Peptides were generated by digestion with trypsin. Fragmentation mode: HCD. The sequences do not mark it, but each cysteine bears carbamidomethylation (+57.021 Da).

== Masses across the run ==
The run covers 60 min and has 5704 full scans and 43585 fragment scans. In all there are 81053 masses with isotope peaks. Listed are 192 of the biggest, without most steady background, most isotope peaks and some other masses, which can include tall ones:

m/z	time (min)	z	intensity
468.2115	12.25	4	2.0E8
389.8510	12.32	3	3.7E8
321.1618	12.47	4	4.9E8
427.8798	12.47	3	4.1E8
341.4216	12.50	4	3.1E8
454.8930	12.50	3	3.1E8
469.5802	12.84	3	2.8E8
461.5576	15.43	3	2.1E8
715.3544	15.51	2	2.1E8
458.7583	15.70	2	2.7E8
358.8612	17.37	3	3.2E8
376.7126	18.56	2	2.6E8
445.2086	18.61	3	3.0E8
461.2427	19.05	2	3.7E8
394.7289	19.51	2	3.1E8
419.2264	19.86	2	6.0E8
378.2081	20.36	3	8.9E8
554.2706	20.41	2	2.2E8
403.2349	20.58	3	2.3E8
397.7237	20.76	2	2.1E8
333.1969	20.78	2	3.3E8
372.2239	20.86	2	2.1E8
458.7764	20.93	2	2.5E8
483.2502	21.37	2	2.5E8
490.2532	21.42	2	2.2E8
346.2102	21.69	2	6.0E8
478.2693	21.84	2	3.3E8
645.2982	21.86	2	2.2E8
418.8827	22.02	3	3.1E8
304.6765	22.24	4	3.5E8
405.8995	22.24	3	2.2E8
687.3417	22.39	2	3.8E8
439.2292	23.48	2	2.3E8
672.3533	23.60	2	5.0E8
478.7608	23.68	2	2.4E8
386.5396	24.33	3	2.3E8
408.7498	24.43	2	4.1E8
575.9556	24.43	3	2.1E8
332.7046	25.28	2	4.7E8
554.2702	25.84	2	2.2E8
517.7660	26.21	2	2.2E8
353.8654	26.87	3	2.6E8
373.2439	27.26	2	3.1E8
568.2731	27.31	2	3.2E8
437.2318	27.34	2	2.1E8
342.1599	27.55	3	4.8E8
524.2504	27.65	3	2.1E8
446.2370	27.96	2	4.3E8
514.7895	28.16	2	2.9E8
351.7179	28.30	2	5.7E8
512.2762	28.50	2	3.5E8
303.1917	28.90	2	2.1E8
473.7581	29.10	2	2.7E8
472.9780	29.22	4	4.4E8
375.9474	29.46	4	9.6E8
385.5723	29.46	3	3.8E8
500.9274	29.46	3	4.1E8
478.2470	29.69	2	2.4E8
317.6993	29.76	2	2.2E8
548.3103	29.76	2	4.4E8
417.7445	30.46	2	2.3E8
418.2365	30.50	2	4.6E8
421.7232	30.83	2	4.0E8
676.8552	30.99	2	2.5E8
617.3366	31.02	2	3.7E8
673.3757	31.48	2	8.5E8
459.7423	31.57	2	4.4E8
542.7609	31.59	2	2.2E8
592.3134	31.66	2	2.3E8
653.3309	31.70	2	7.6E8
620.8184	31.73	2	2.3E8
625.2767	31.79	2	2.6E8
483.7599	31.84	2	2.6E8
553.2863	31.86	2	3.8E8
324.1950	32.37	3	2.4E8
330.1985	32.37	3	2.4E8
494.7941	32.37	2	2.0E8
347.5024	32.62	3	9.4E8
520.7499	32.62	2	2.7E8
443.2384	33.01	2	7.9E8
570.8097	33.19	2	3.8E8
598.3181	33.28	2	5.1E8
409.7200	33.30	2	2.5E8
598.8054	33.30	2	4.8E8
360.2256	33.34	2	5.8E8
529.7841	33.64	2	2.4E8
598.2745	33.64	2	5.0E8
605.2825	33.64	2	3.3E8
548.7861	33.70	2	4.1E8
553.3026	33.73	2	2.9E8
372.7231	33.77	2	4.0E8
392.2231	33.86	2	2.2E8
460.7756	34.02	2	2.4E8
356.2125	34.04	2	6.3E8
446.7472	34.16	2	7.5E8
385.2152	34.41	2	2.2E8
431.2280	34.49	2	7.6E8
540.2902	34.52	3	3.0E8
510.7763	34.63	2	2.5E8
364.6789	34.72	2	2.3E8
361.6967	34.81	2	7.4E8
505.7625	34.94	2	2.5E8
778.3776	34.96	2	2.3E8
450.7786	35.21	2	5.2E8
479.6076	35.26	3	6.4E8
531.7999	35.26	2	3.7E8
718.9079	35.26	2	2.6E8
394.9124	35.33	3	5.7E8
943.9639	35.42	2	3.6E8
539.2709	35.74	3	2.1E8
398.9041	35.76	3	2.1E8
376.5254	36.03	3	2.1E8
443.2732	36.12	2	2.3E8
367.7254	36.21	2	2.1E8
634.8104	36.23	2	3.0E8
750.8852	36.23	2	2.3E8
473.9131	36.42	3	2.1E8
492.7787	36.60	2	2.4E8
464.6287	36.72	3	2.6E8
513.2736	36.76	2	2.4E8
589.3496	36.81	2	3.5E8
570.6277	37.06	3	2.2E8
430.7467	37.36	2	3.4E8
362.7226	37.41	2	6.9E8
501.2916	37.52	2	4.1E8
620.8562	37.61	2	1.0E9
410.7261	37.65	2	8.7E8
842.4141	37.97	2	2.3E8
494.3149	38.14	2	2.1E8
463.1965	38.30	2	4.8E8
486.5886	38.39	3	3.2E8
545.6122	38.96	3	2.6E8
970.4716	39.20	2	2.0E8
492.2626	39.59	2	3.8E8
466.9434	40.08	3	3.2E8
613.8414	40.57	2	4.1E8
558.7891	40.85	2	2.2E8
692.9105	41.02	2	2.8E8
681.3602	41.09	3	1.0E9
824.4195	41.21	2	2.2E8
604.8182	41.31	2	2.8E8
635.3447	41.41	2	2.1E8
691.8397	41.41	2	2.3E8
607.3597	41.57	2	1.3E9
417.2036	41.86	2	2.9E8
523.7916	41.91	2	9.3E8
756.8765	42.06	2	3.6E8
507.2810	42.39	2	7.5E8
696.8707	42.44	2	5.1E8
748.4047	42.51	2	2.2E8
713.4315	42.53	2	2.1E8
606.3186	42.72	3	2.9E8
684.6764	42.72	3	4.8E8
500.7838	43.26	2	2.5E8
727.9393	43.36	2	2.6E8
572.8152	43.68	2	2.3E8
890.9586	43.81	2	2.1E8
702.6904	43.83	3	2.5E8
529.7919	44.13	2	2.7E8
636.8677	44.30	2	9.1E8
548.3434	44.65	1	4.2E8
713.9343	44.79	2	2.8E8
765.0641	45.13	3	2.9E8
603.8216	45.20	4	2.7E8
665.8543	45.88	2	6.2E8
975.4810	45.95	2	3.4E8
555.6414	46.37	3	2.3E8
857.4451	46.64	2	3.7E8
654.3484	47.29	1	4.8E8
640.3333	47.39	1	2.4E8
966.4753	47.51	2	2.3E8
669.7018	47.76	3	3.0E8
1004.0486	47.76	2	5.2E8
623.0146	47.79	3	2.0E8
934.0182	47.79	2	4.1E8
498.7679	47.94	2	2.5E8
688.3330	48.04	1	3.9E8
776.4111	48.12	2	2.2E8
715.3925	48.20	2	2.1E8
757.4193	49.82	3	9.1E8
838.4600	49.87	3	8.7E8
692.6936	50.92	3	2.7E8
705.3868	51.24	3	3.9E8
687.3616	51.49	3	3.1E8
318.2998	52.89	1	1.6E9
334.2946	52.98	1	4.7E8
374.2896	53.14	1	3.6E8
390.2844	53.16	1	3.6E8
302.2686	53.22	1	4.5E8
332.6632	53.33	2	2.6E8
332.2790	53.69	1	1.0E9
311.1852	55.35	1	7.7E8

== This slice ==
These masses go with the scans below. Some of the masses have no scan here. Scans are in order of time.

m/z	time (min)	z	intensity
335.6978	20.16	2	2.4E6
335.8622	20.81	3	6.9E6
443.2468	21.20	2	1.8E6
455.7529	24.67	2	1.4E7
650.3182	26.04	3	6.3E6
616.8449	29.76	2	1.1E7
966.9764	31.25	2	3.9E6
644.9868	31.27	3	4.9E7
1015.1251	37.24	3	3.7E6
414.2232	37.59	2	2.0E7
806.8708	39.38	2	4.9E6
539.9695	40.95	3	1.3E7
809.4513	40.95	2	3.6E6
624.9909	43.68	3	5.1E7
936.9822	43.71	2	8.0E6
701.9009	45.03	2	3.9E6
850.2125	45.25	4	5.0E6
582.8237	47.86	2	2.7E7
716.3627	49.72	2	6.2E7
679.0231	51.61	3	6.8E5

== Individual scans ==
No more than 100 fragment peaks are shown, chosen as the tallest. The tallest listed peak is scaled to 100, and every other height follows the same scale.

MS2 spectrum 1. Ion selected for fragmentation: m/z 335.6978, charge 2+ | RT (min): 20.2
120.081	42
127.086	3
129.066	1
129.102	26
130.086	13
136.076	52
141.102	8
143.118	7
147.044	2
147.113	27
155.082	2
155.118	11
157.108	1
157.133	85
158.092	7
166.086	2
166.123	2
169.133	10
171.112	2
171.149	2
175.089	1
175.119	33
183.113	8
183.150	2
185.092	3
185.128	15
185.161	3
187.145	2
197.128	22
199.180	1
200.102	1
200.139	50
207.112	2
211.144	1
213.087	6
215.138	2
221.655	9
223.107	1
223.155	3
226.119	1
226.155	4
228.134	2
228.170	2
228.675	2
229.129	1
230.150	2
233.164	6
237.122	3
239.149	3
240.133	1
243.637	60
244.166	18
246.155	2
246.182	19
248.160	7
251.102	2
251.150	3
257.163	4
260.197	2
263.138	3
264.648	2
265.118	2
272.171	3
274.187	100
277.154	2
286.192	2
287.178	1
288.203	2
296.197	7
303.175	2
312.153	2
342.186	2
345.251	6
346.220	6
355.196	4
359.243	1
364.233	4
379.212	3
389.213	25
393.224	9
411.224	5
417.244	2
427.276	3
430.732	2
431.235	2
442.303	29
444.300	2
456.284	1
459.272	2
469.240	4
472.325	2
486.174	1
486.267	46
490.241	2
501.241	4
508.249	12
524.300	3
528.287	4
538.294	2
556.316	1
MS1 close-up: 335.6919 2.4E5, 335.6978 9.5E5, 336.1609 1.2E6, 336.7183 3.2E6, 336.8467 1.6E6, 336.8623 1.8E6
Leading candidate: unassigned

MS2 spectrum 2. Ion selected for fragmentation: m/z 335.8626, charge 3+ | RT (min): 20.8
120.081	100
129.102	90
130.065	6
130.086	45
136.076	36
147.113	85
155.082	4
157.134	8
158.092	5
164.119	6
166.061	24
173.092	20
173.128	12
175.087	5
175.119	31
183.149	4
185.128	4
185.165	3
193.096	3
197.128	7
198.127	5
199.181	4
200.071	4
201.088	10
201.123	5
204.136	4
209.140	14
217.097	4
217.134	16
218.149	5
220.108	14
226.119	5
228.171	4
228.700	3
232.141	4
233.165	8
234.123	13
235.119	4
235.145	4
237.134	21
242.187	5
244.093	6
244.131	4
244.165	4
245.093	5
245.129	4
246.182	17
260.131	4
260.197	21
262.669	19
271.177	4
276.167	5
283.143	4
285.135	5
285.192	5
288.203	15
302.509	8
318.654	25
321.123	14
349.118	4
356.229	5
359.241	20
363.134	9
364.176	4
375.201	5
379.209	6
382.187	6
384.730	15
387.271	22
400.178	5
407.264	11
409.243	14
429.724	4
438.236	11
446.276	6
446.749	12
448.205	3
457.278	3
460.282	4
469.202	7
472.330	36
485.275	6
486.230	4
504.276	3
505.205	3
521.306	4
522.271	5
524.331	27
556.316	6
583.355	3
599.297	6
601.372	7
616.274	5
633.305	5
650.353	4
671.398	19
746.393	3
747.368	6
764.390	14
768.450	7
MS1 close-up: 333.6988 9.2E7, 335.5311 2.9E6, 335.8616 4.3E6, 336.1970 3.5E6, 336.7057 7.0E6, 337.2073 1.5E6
Leading candidate: LKNENFLK, 0.99
Interpreted peaks:
120.081  imm. F
129.102  y1-18
130.086  y1-17
147.113  y1
204.136  y3^2
242.187  b2
260.197  y2
356.229  b3
375.201  int NFL
407.264  y3
438.236  y7-17^2
446.749  y7^2
457.278  a4
485.275  b4
486.230  int KNEN
504.276  y4-17
505.205  int NENF
521.306  y4
650.353  y5
746.393  b6
747.368  y6-17
764.390  y6

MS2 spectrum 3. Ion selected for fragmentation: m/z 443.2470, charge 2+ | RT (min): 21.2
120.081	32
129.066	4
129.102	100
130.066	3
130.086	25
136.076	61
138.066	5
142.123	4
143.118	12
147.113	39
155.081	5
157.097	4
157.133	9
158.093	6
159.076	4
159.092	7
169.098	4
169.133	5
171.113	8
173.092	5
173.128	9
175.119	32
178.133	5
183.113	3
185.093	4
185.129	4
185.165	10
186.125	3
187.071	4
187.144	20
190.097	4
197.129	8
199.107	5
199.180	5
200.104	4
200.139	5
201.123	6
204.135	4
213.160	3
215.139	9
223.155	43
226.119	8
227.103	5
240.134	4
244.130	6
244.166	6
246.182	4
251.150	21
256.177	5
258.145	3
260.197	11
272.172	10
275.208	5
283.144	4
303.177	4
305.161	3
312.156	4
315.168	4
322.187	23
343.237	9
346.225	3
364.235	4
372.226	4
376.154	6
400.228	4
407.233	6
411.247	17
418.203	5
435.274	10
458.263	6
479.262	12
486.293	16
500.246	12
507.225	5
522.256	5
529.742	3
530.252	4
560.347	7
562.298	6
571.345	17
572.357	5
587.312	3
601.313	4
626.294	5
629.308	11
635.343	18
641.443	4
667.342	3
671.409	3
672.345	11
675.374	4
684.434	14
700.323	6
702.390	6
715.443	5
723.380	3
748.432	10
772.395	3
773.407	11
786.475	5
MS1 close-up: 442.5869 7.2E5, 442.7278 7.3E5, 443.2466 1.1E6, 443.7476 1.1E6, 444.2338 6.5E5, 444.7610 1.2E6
Leading candidate: HIIDM[+15.9949]LK, 0.90
Interpreted peaks:
129.102  y1-18
130.086  y1-17
147.113  y1
223.155  a2
240.134  b4^2
251.150  b2
260.197  y2
343.237  y3-64
346.225  b3-18
364.235  b3
376.154  int IDM[+15.9949]
407.233  y3
411.247  p-64^2
458.263  y4-64
479.262  b4
522.256  y4
562.298  b5-64
571.345  y5-64
626.294  b5
635.343  y5
684.434  y6-64
748.432  y6

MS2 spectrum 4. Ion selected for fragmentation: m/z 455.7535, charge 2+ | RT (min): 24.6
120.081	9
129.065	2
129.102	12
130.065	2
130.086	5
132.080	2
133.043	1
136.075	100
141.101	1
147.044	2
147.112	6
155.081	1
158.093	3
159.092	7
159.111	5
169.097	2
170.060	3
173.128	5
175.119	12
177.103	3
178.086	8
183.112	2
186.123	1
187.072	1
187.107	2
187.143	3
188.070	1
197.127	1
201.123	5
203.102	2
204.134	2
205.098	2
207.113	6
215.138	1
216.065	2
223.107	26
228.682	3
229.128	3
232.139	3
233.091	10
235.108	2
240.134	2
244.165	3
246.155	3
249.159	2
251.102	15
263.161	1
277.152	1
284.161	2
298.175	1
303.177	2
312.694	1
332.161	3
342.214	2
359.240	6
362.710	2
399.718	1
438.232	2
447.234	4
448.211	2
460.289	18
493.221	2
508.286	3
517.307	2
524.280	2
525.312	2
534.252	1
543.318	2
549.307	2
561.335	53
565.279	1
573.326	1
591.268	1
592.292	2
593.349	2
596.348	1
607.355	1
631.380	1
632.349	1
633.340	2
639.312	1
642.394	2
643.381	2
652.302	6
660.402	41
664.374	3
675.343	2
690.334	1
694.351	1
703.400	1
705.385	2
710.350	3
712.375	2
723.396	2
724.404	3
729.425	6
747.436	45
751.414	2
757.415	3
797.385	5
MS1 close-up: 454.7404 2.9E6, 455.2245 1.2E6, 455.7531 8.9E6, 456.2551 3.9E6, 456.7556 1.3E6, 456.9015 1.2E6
Leading candidate: YSVTTIAR, 0.99
Interpreted peaks:
136.075  imm. Y
158.093  y1-17
159.111  int SV-28
169.097  int SV-18
173.128  int VT-28
175.119  y1
183.112  int VT-18
187.107  int SV
187.143  int TI-28
197.127  int TI-18
201.123  int VT
203.102  int TT
215.138  int TI
223.107  a2
229.128  y2-17
233.091  b2-18
246.155  y2
251.102  b2
332.161  b3-18
342.214  y3-17
359.240  y3
460.289  y4
534.252  b5-18
561.335  y5
642.394  y6-18
643.381  y6-17
660.402  y6
729.425  y7-18
747.436  y7

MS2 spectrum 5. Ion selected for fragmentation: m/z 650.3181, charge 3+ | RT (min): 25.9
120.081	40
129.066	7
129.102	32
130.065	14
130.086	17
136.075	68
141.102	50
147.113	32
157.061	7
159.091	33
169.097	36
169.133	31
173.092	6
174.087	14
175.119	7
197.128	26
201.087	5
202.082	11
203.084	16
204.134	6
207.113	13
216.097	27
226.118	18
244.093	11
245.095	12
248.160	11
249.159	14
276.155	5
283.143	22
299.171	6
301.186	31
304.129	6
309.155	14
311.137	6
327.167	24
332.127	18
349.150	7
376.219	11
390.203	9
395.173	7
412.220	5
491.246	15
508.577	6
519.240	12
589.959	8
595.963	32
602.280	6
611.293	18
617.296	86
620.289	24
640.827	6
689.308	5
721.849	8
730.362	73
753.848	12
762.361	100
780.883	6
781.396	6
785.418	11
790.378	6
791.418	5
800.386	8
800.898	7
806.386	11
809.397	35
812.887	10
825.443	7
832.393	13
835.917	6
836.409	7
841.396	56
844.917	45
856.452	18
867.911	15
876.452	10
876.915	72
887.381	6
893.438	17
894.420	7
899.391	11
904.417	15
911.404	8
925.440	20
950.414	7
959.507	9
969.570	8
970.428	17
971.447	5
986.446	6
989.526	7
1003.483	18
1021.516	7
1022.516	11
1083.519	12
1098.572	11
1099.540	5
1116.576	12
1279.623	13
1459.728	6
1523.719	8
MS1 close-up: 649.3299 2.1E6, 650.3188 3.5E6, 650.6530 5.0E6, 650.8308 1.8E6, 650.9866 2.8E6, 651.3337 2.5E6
Leading candidate: VPAGTPM[+15.9949]YLVNRDENEK, 0.99
Interpreted peaks:
129.102  y1-18
130.086  y1-17
136.075  imm. Y
147.113  y1
169.133  a2
197.128  b2
226.118  int PAG
276.155  y2
327.167  int PAGT
390.203  y3
519.240  y4
617.296  y16^3
730.362  y12-64^2
753.848  y12-17^2
762.361  y12^2
780.883  y13-64^2
790.378  y6
809.397  y14-64^2
812.887  y13^2
832.393  y14-18^2
841.396  y14^2
844.917  y15-64^2
867.911  y15-18^2
876.915  y15^2
887.381  y7-17
893.438  y16-64^2
904.417  y7
925.440  y16^2
986.446  y8-17
1003.483  y8
1099.540  y9-17
1116.576  y9
1279.623  y10
1523.719  y12

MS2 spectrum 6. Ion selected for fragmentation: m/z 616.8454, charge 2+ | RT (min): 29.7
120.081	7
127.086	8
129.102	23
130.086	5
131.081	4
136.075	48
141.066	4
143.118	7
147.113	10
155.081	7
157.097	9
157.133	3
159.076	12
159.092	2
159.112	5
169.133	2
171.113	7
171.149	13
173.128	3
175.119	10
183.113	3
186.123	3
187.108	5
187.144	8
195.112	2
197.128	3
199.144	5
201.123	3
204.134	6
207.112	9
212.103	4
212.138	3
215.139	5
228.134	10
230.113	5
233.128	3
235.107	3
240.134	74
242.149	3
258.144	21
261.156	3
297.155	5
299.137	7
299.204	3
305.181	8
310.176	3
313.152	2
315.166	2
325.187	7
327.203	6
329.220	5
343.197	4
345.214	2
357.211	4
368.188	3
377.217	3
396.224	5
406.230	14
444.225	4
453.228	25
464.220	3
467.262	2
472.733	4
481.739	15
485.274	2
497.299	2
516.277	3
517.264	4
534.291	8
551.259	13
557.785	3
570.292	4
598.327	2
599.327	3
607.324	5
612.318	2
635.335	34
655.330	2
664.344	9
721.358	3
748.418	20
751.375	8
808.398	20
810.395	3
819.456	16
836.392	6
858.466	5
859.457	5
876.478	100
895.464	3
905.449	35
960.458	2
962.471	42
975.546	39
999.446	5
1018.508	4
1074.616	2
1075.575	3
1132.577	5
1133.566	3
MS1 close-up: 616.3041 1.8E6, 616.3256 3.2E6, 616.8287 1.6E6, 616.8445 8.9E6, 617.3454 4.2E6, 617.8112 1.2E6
Leading candidate: ASVVGAITQTTGK, 0.99
Interpreted peaks:
129.102  y1-18
130.086  y1-17
131.081  a2
141.066  b2-18
147.113  y1
157.097  int VG
159.076  b2
171.149  int VV-28
186.123  y2-18
187.108  y2-17
187.144  int IT-28
197.128  int IT-18
199.144  int VV
204.134  y2
212.103  int TQ-18
215.139  int IT
228.134  int VGA
230.113  int TQ
240.134  b3-18
242.149  int GAI
258.144  b3
305.181  y3
325.187  int ITQ-18
327.203  int VVGA
329.220  a4
343.197  int ITQ
357.211  b4
396.224  b5-18
406.230  y4
467.262  b6-18
485.274  b6
516.277  y5-18
517.264  y5-17
534.291  y5
635.335  y6
748.418  y7
819.456  y8
858.466  y9-18
859.457  y9-17
876.478  y9
975.546  y10
1074.616  y11

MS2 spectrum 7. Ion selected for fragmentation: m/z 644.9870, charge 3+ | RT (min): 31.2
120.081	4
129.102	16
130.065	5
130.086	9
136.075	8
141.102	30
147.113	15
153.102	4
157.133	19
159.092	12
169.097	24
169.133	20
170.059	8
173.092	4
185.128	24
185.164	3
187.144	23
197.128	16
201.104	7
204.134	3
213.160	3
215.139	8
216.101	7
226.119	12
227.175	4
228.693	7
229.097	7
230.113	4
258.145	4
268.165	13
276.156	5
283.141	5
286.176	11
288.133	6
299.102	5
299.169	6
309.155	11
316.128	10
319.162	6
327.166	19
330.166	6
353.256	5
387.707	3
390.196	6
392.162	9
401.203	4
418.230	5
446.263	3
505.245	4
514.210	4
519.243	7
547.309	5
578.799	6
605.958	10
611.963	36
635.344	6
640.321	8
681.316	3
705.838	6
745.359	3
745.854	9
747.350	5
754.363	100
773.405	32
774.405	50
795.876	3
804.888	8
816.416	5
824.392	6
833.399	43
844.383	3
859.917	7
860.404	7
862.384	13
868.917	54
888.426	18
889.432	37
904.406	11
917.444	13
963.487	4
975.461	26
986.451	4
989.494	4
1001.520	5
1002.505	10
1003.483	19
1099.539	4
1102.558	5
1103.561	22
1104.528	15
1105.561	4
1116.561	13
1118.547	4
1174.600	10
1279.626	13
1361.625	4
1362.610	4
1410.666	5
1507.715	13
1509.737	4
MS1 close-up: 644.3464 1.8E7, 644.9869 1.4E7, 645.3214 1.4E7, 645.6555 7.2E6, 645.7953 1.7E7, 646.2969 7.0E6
Relative to scan 5, the neutral mass is about 15.99 Da lighter. Recurring here: scan 5's y1, y2, y3, y4, y7, y8, y9 and y10. Shifted by that mass, divided by the ion's charge: scan 5's y12 to 1507.715, y12^2 to 754.363, y13^2 to 804.888, y14^2 to 833.399, y15^2 to 868.917.
Leading candidate: VPAGTPMYLVNRDENEK, 0.99
Interpreted peaks:
129.102  y1-18
130.086  y1-17
136.075  imm. Y
147.113  y1
169.133  a2
197.128  b2
226.119  int PAG
230.113  int AGT
258.145  y2-18
268.165  b3
276.156  y2
327.166  int PAGT
390.196  y3
392.162  int PMY
505.245  int PMYL
519.243  y4
611.963  y16^3
640.321  y10^2
705.838  y11^2
745.359  y12-18^2
745.854  y12-17^2
754.363  y12^2
795.876  y13-18^2
804.888  y13^2
824.392  y14-18^2
833.399  y14^2
859.917  y15-18^2
860.404  y15-17^2
868.917  y15^2
904.406  y7
917.444  y16^2
986.451  y8-17
1003.483  y8
1099.539  y9-17
1116.561  y9
1279.626  y10
1410.666  y11
1507.715  y12

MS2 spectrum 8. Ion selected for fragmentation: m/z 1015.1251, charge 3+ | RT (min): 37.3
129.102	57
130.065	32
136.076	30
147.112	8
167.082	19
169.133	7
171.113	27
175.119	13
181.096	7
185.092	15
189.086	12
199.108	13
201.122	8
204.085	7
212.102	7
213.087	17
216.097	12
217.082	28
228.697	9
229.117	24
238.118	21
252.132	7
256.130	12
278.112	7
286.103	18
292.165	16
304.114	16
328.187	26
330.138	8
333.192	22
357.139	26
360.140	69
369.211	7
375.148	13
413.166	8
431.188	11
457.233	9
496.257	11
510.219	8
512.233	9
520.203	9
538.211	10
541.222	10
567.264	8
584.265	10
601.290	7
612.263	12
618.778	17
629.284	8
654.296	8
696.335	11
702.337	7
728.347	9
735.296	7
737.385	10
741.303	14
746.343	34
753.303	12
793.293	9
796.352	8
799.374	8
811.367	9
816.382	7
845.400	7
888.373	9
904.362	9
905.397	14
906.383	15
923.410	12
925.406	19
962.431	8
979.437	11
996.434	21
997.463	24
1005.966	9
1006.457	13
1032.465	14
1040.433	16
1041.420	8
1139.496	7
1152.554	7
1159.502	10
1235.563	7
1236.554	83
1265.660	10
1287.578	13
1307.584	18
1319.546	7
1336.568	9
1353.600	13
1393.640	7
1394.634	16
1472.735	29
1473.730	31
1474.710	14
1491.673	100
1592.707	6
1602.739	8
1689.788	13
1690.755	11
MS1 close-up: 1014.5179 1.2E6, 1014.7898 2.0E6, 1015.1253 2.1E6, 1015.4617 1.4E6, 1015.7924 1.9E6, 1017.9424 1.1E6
Leading candidate: SESAYNTGITTNNPTPSAPVDNDAEYKW picked at isotope +1, 0.99
Interpreted peaks:
136.076  imm. Y
167.082  int PS-18
171.113  int GI
181.096  int PT-18
185.092  int PS
189.086  a2
199.108  int PT
212.102  int NP
216.097  int NT
217.082  b2
238.118  int PSA-18
256.130  int PSA
278.112  int YN
286.103  b3-18
292.165  int YK
304.114  b3
330.138  int TNN
333.192  y2
357.139  b4-18
375.148  b4
431.188  int TTNN
496.257  y3
510.219  a5
520.203  b5-18
538.211  b5
541.222  int PVDND
612.263  int PVDNDA
618.778  y10^2
654.296  y11^2
696.335  y5
735.296  b7-18
746.343  y13^2
753.303  b7
793.293  b8-17
811.367  y6
845.400  y15^2
905.397  b9-18
906.383  b9-17
923.410  b9
925.406  y7
1006.457  b10-18
1040.433  y8
1139.496  y9
1236.554  y10
1307.584  y11
1336.568  b13-17
1353.600  b13
1394.634  y12
1491.673  y13
1592.707  y14
1689.788  y15

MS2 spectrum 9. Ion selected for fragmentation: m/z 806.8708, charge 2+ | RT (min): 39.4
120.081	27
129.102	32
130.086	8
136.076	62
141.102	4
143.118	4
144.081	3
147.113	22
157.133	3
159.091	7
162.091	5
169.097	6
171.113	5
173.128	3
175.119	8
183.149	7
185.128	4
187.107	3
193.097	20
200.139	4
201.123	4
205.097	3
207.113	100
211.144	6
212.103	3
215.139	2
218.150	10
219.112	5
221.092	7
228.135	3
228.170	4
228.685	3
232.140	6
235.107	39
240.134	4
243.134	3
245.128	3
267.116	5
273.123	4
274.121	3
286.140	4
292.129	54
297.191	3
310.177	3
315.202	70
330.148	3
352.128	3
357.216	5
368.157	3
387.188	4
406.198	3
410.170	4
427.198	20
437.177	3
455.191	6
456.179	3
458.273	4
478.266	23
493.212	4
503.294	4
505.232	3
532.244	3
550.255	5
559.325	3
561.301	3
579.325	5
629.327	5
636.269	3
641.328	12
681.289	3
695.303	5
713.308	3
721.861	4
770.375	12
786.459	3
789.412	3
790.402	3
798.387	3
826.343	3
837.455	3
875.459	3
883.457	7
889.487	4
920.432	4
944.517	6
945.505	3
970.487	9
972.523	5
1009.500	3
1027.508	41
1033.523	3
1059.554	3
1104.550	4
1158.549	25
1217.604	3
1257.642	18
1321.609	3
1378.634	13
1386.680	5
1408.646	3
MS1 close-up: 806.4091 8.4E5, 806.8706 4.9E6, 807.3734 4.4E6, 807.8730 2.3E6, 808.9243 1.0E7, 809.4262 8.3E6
Leading candidate: SFGYMGSIEYYPAK, 0.99
Interpreted peaks:
120.081  imm. F
129.102  y1-18
130.086  y1-17
136.076  imm. Y
141.102  int PA-28
147.113  y1
169.097  int PA
193.097  int GY-28
200.139  y2-18
201.123  y2-17
205.097  int FG
207.113  a2
215.139  int IE-28
218.150  y2
221.092  int GY
235.107  b2
243.134  int IE
274.121  b3-18
292.129  b3
297.191  y3-18
315.202  y3
368.157  int FGY
387.188  int GSIE
406.198  int IEY
427.198  a4
437.177  b4-18
455.191  b4
456.179  int EYY
478.266  y4
641.328  y5
770.375  y6
883.457  y7
970.487  y8
1009.500  y9-18
1027.508  y9
1158.549  y10
1321.609  y11
1378.634  y12

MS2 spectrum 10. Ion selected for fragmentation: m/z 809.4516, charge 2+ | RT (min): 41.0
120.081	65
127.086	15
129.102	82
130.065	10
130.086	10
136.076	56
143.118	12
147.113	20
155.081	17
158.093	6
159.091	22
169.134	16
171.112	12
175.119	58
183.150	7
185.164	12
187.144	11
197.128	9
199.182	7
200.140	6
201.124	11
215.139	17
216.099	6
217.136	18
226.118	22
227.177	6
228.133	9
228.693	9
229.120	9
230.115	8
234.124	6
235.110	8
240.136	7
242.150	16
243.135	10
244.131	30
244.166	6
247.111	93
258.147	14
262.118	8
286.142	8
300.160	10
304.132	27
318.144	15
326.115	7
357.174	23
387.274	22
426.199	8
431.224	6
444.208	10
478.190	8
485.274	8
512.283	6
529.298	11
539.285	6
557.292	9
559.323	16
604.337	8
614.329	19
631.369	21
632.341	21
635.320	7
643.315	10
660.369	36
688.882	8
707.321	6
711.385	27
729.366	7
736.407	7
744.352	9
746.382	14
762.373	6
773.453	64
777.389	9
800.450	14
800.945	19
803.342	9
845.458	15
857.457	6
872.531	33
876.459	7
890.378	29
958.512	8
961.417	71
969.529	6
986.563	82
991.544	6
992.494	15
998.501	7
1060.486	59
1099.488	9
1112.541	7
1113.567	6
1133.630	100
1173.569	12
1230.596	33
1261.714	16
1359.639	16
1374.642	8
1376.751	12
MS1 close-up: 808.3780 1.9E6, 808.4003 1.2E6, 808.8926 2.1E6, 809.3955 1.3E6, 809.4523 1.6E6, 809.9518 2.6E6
Leading candidate: AGLDKFNVLTGDLVR, 0.99
Interpreted peaks:
120.081  imm. F
158.093  y1-17
175.119  y1
242.150  b3
286.142  int GLD
357.174  b4
387.274  y3
485.274  b5
559.323  y5
614.329  b6-18
631.369  y11^2
632.341  b6
660.369  y6
688.882  y12^2
729.366  b7-17
736.407  y13-18^2
746.382  b7
773.453  y7
800.450  p-18^2
800.945  p-17^2
845.458  b8
872.531  y8
969.529  y9-17
986.563  y9
1133.630  y10
1261.714  y11
1376.751  y12

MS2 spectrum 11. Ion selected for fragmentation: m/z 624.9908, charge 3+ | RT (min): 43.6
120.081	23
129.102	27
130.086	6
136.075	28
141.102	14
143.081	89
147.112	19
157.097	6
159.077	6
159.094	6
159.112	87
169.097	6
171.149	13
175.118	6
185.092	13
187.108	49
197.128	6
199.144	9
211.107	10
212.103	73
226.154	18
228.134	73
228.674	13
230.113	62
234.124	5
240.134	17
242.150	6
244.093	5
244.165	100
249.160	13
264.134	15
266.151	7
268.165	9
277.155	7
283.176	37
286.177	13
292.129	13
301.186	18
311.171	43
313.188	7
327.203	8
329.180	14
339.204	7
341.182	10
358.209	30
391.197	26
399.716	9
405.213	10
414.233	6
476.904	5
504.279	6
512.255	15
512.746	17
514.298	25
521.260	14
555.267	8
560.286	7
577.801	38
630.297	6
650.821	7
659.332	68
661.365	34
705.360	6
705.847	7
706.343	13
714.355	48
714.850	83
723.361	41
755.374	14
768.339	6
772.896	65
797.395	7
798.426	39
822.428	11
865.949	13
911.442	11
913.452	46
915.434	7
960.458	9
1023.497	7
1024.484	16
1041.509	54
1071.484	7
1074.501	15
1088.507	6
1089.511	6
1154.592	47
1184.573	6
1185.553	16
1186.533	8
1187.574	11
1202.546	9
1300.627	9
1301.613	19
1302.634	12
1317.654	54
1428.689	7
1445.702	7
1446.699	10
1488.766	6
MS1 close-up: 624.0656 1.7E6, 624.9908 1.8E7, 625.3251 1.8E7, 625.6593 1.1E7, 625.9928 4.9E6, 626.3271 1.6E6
Leading candidate: AASVVQYLQDHFGVNPK, 0.99
Interpreted peaks:
120.081  imm. F
129.102  y1-18
130.086  y1-17
136.075  imm. Y
143.081  b2
147.112  y1
157.097  int GV
159.077  int AS
159.112  int SV-28
169.097  int SV-18
171.149  int VV-28
187.108  int SV
199.144  int VV
212.103  b3-18
226.154  y2-18
228.134  int VQ
230.113  b3
242.150  int LQ
244.093  int QD
244.165  y2
249.160  int YL-28
264.134  int QY-28
268.165  int SVV-18
277.155  int YL
286.177  int SVV
292.129  int QY
301.186  a4
311.171  b4-18
327.203  int VVQ
329.180  b4
341.182  y3-17
358.209  y3
391.197  int VQY
399.716  y7^2
405.213  int QYL
414.233  int SVVQ
504.279  int VQYL
512.255  y9-18^2
512.746  y9-17^2
514.298  y5
521.260  y9^2
577.801  y10^2
650.821  y11-17^2
659.332  y11^2
661.365  y6
714.355  y12-18^2
714.850  y12-17^2
723.361  y12^2
772.896  y13^2
798.426  y7
822.428  y14^2
865.949  y15^2
913.452  y8
1023.497  y9-18
1024.484  y9-17
1041.509  y9
1154.592  y10
1300.627  y11-17
1317.654  y11
1428.689  y12-17
1445.702  y12
1446.699  y12+i

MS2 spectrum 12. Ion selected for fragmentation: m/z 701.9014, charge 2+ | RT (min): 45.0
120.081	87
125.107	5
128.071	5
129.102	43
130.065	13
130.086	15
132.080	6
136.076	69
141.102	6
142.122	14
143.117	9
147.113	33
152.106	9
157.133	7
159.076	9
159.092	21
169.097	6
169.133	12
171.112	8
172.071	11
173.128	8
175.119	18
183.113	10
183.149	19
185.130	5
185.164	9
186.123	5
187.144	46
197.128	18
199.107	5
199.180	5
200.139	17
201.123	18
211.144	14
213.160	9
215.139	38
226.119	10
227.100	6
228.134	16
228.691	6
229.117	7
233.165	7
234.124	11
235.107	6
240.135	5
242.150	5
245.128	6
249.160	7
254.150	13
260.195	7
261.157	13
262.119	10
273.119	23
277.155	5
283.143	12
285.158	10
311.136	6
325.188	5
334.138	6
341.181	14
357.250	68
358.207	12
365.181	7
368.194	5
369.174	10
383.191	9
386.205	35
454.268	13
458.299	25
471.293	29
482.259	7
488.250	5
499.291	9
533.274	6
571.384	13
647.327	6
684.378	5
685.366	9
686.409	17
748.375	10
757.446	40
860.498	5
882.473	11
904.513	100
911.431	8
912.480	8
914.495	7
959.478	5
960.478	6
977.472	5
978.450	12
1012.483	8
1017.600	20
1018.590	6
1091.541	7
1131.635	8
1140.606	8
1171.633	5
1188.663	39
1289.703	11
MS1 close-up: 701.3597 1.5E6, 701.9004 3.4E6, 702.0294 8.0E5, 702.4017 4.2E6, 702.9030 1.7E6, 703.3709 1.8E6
Leading candidate: LTGNIFADITPIK, 0.99
Interpreted peaks:
120.081  imm. F
129.102  y1-18
130.086  y1-17
147.113  y1
159.076  int TG
171.112  int TP-28
172.071  int GN
183.149  int PI-28
187.144  a2
197.128  b2-18
199.107  int TP
200.139  int NI-28
201.123  int DI-28
211.144  int PI
215.139  b2
228.134  int NI
229.117  int DI
254.150  b3-18
260.195  y2
273.119  int TGN
285.158  int GNI
334.138  int FAD
357.250  y3
358.207  a4
368.194  b4-18
369.174  b4-17
386.205  b4
458.299  y4
471.293  a5
482.259  b5-17
499.291  b5
571.384  y5
686.409  y6
757.446  y7
904.513  y8
1017.600  y9
1131.635  y10
1171.633  y11-17
1188.663  y11
1289.703  y12

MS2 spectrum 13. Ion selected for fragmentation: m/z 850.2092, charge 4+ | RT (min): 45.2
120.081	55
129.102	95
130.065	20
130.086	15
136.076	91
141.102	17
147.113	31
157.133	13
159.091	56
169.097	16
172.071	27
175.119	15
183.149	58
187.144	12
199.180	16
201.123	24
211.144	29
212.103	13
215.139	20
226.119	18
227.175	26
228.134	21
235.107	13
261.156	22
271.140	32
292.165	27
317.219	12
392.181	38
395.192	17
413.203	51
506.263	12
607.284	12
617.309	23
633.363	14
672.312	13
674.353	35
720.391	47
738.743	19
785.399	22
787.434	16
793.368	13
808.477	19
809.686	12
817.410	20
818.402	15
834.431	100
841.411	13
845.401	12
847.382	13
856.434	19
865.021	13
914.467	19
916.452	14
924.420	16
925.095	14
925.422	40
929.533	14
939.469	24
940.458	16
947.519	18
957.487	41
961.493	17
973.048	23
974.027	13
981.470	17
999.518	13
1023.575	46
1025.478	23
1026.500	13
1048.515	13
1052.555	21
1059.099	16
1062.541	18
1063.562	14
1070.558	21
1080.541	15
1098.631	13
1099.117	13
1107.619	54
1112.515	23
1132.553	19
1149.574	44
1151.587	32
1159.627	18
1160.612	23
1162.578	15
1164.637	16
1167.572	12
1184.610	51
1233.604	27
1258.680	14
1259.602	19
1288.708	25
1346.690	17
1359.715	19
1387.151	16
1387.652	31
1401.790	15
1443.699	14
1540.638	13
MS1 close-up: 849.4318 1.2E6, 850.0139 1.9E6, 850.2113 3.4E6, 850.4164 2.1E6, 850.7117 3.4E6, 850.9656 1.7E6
Leading candidate: NGVYTHIATLNPATSEITLIKDDVTKEVLNK, 0.99
Interpreted peaks:
129.102  y1-18
130.086  y1-17
136.076  imm. Y
147.113  y1
172.071  b2
261.156  y2
271.140  b3
672.312  b6
738.743  y20^3
785.399  b7
808.477  y14^2
856.434  b8
865.021  y15^2
929.533  y16^2
939.469  b9-18
940.458  b9-17
957.487  b9
973.048  y17^2
1023.575  y18^2
1052.555  b10-18
1059.099  y19^2
1070.558  b10
1098.631  y20-18^2
1099.117  y20-17^2
1107.619  y20^2
1160.612  y10
1164.637  y21^2
1167.572  b11-17
1184.610  b11
1288.708  y11
1401.790  y12

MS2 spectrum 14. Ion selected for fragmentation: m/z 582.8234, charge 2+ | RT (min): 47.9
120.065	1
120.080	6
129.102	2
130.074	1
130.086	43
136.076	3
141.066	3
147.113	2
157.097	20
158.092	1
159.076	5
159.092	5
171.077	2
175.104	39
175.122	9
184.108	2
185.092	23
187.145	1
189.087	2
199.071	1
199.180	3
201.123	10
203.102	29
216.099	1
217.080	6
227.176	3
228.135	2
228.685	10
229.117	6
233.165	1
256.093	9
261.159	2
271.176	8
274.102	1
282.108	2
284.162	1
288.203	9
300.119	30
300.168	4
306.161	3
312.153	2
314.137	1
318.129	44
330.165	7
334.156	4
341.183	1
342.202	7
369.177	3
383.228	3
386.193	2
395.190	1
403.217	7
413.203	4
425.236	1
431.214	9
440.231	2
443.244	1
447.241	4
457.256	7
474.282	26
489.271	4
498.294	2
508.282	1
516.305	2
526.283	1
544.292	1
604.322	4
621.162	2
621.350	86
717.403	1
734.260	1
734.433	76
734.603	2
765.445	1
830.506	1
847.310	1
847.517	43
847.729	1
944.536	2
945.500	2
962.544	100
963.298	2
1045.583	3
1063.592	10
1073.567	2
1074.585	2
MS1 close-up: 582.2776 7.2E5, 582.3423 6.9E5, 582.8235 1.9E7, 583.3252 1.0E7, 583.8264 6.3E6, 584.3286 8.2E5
Leading candidate: TTDLLFWLR, 0.99
Interpreted peaks:
120.080  imm. F
158.092  y1-17
159.092  imm. W
185.092  b2-18
189.087  int TD-28
199.071  int TD-18
199.180  int LL-28
201.123  int DL-28
203.102  b2
217.080  int TD
227.176  int LL
229.117  int DL
233.165  int LF-28
261.159  int LF
271.176  y2-17
288.203  y2
300.119  b3-18
300.168  int WL
306.161  int FW-28
312.153  int TDL-18
318.129  b3
330.165  int TDL
334.156  int FW
342.202  int DLL
403.217  a4
413.203  b4-18
431.214  b4
447.241  int LFW
457.256  y3-17
474.282  y3
489.271  int DLLF
516.305  a5
526.283  b5-18
544.292  b5
604.322  y4-17
621.350  y4
717.403  y5-17
734.433  y5
847.517  y6
944.536  y7-18
962.544  y7
1045.583  y8-18
1063.592  y8

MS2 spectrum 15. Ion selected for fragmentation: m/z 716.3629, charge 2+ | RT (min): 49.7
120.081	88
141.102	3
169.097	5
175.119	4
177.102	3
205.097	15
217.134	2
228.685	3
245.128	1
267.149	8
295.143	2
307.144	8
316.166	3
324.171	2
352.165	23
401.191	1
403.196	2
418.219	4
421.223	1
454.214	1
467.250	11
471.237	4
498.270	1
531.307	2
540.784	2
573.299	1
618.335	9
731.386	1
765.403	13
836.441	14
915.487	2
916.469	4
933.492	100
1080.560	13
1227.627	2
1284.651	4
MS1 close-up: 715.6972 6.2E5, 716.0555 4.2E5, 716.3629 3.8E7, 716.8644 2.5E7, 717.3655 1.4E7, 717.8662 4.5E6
Leading candidate: FGFFPAFSLGWR, 0.99
Interpreted peaks:
120.081  imm. F
141.102  int PA-28
169.097  int PA
175.119  y1
177.102  a2
205.097  b2
217.134  int FP-28
245.128  int FP
267.149  int FF-28
295.143  int FF
316.166  int FPA
324.171  a3
352.165  b3
401.191  y3-17
403.196  int PAFS
418.219  y3
467.250  y8^2
531.307  y4
540.784  y9^2
573.299  int PAFSLG
618.335  y5
765.403  y6
836.441  y7
915.487  y8-18
916.469  y8-17
933.492  y8
1080.560  y9
1227.627  y10
1284.651  y11

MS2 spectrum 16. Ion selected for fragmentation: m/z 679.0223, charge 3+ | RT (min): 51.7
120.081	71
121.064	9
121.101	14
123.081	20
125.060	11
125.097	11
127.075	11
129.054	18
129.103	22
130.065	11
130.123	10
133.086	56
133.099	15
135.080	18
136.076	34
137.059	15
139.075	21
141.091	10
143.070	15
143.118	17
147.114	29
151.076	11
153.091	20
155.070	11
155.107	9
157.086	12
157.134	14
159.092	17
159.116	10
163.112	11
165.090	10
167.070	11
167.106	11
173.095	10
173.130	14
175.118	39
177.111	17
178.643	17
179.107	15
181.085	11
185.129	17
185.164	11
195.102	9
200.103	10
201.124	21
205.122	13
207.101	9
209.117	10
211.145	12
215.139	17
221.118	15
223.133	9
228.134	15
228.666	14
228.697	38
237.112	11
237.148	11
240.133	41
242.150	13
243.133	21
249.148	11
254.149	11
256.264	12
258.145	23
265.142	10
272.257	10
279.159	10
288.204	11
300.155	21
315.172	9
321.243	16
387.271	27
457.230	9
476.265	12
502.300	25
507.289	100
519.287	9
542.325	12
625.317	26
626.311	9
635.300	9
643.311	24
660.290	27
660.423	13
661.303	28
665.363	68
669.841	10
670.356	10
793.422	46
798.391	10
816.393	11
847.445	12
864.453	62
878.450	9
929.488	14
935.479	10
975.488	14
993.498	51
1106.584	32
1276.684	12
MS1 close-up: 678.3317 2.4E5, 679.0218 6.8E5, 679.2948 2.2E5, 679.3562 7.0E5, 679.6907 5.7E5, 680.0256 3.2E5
Leading candidate: GSLMGAIEGLLEAQYDVLR, 0.99
Interpreted peaks:
136.076  imm. Y
175.118  y1
240.133  b3-18
242.150  int GAI
258.145  b3
288.204  y2
300.155  int IEG
387.271  y3
502.300  y4
665.363  y5
793.422  y6
798.391  b9-18
816.393  b9
864.453  y7
929.488  b10
975.488  y8-18
993.498  y8
1106.584  y9
1276.684  y11

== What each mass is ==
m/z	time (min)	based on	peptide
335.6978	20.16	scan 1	not assigned
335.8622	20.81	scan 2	LKNENFLK
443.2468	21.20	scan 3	HIIDM[+15.9949]LK
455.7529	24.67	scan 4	YSVTTIAR
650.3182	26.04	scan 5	VPAGTPM[+15.9949]YLVNRDENEK
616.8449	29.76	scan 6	ASVVGAITQTTGK
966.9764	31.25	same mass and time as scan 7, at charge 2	VPAGTPMYLVNRDENEK
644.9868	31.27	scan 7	VPAGTPMYLVNRDENEK
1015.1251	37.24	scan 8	SESAYNTGITTNNPTPSAPVDNDAEYKW picked at isotope +1
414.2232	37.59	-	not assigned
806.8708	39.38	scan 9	SFGYMGSIEYYPAK
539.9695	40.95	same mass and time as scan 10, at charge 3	AGLDKFNVLTGDLVR
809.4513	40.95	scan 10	AGLDKFNVLTGDLVR
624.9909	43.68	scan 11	AASVVQYLQDHFGVNPK
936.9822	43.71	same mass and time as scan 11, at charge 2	AASVVQYLQDHFGVNPK
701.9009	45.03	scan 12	LTGNIFADITPIK
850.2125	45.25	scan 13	NGVYTHIATLNPATSEITLIKDDVTKEVLNK
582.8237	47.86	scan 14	TTDLLFWLR
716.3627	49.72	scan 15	FGFFPAFSLGWR
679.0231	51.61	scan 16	GSLMGAIEGLLEAQYDVLR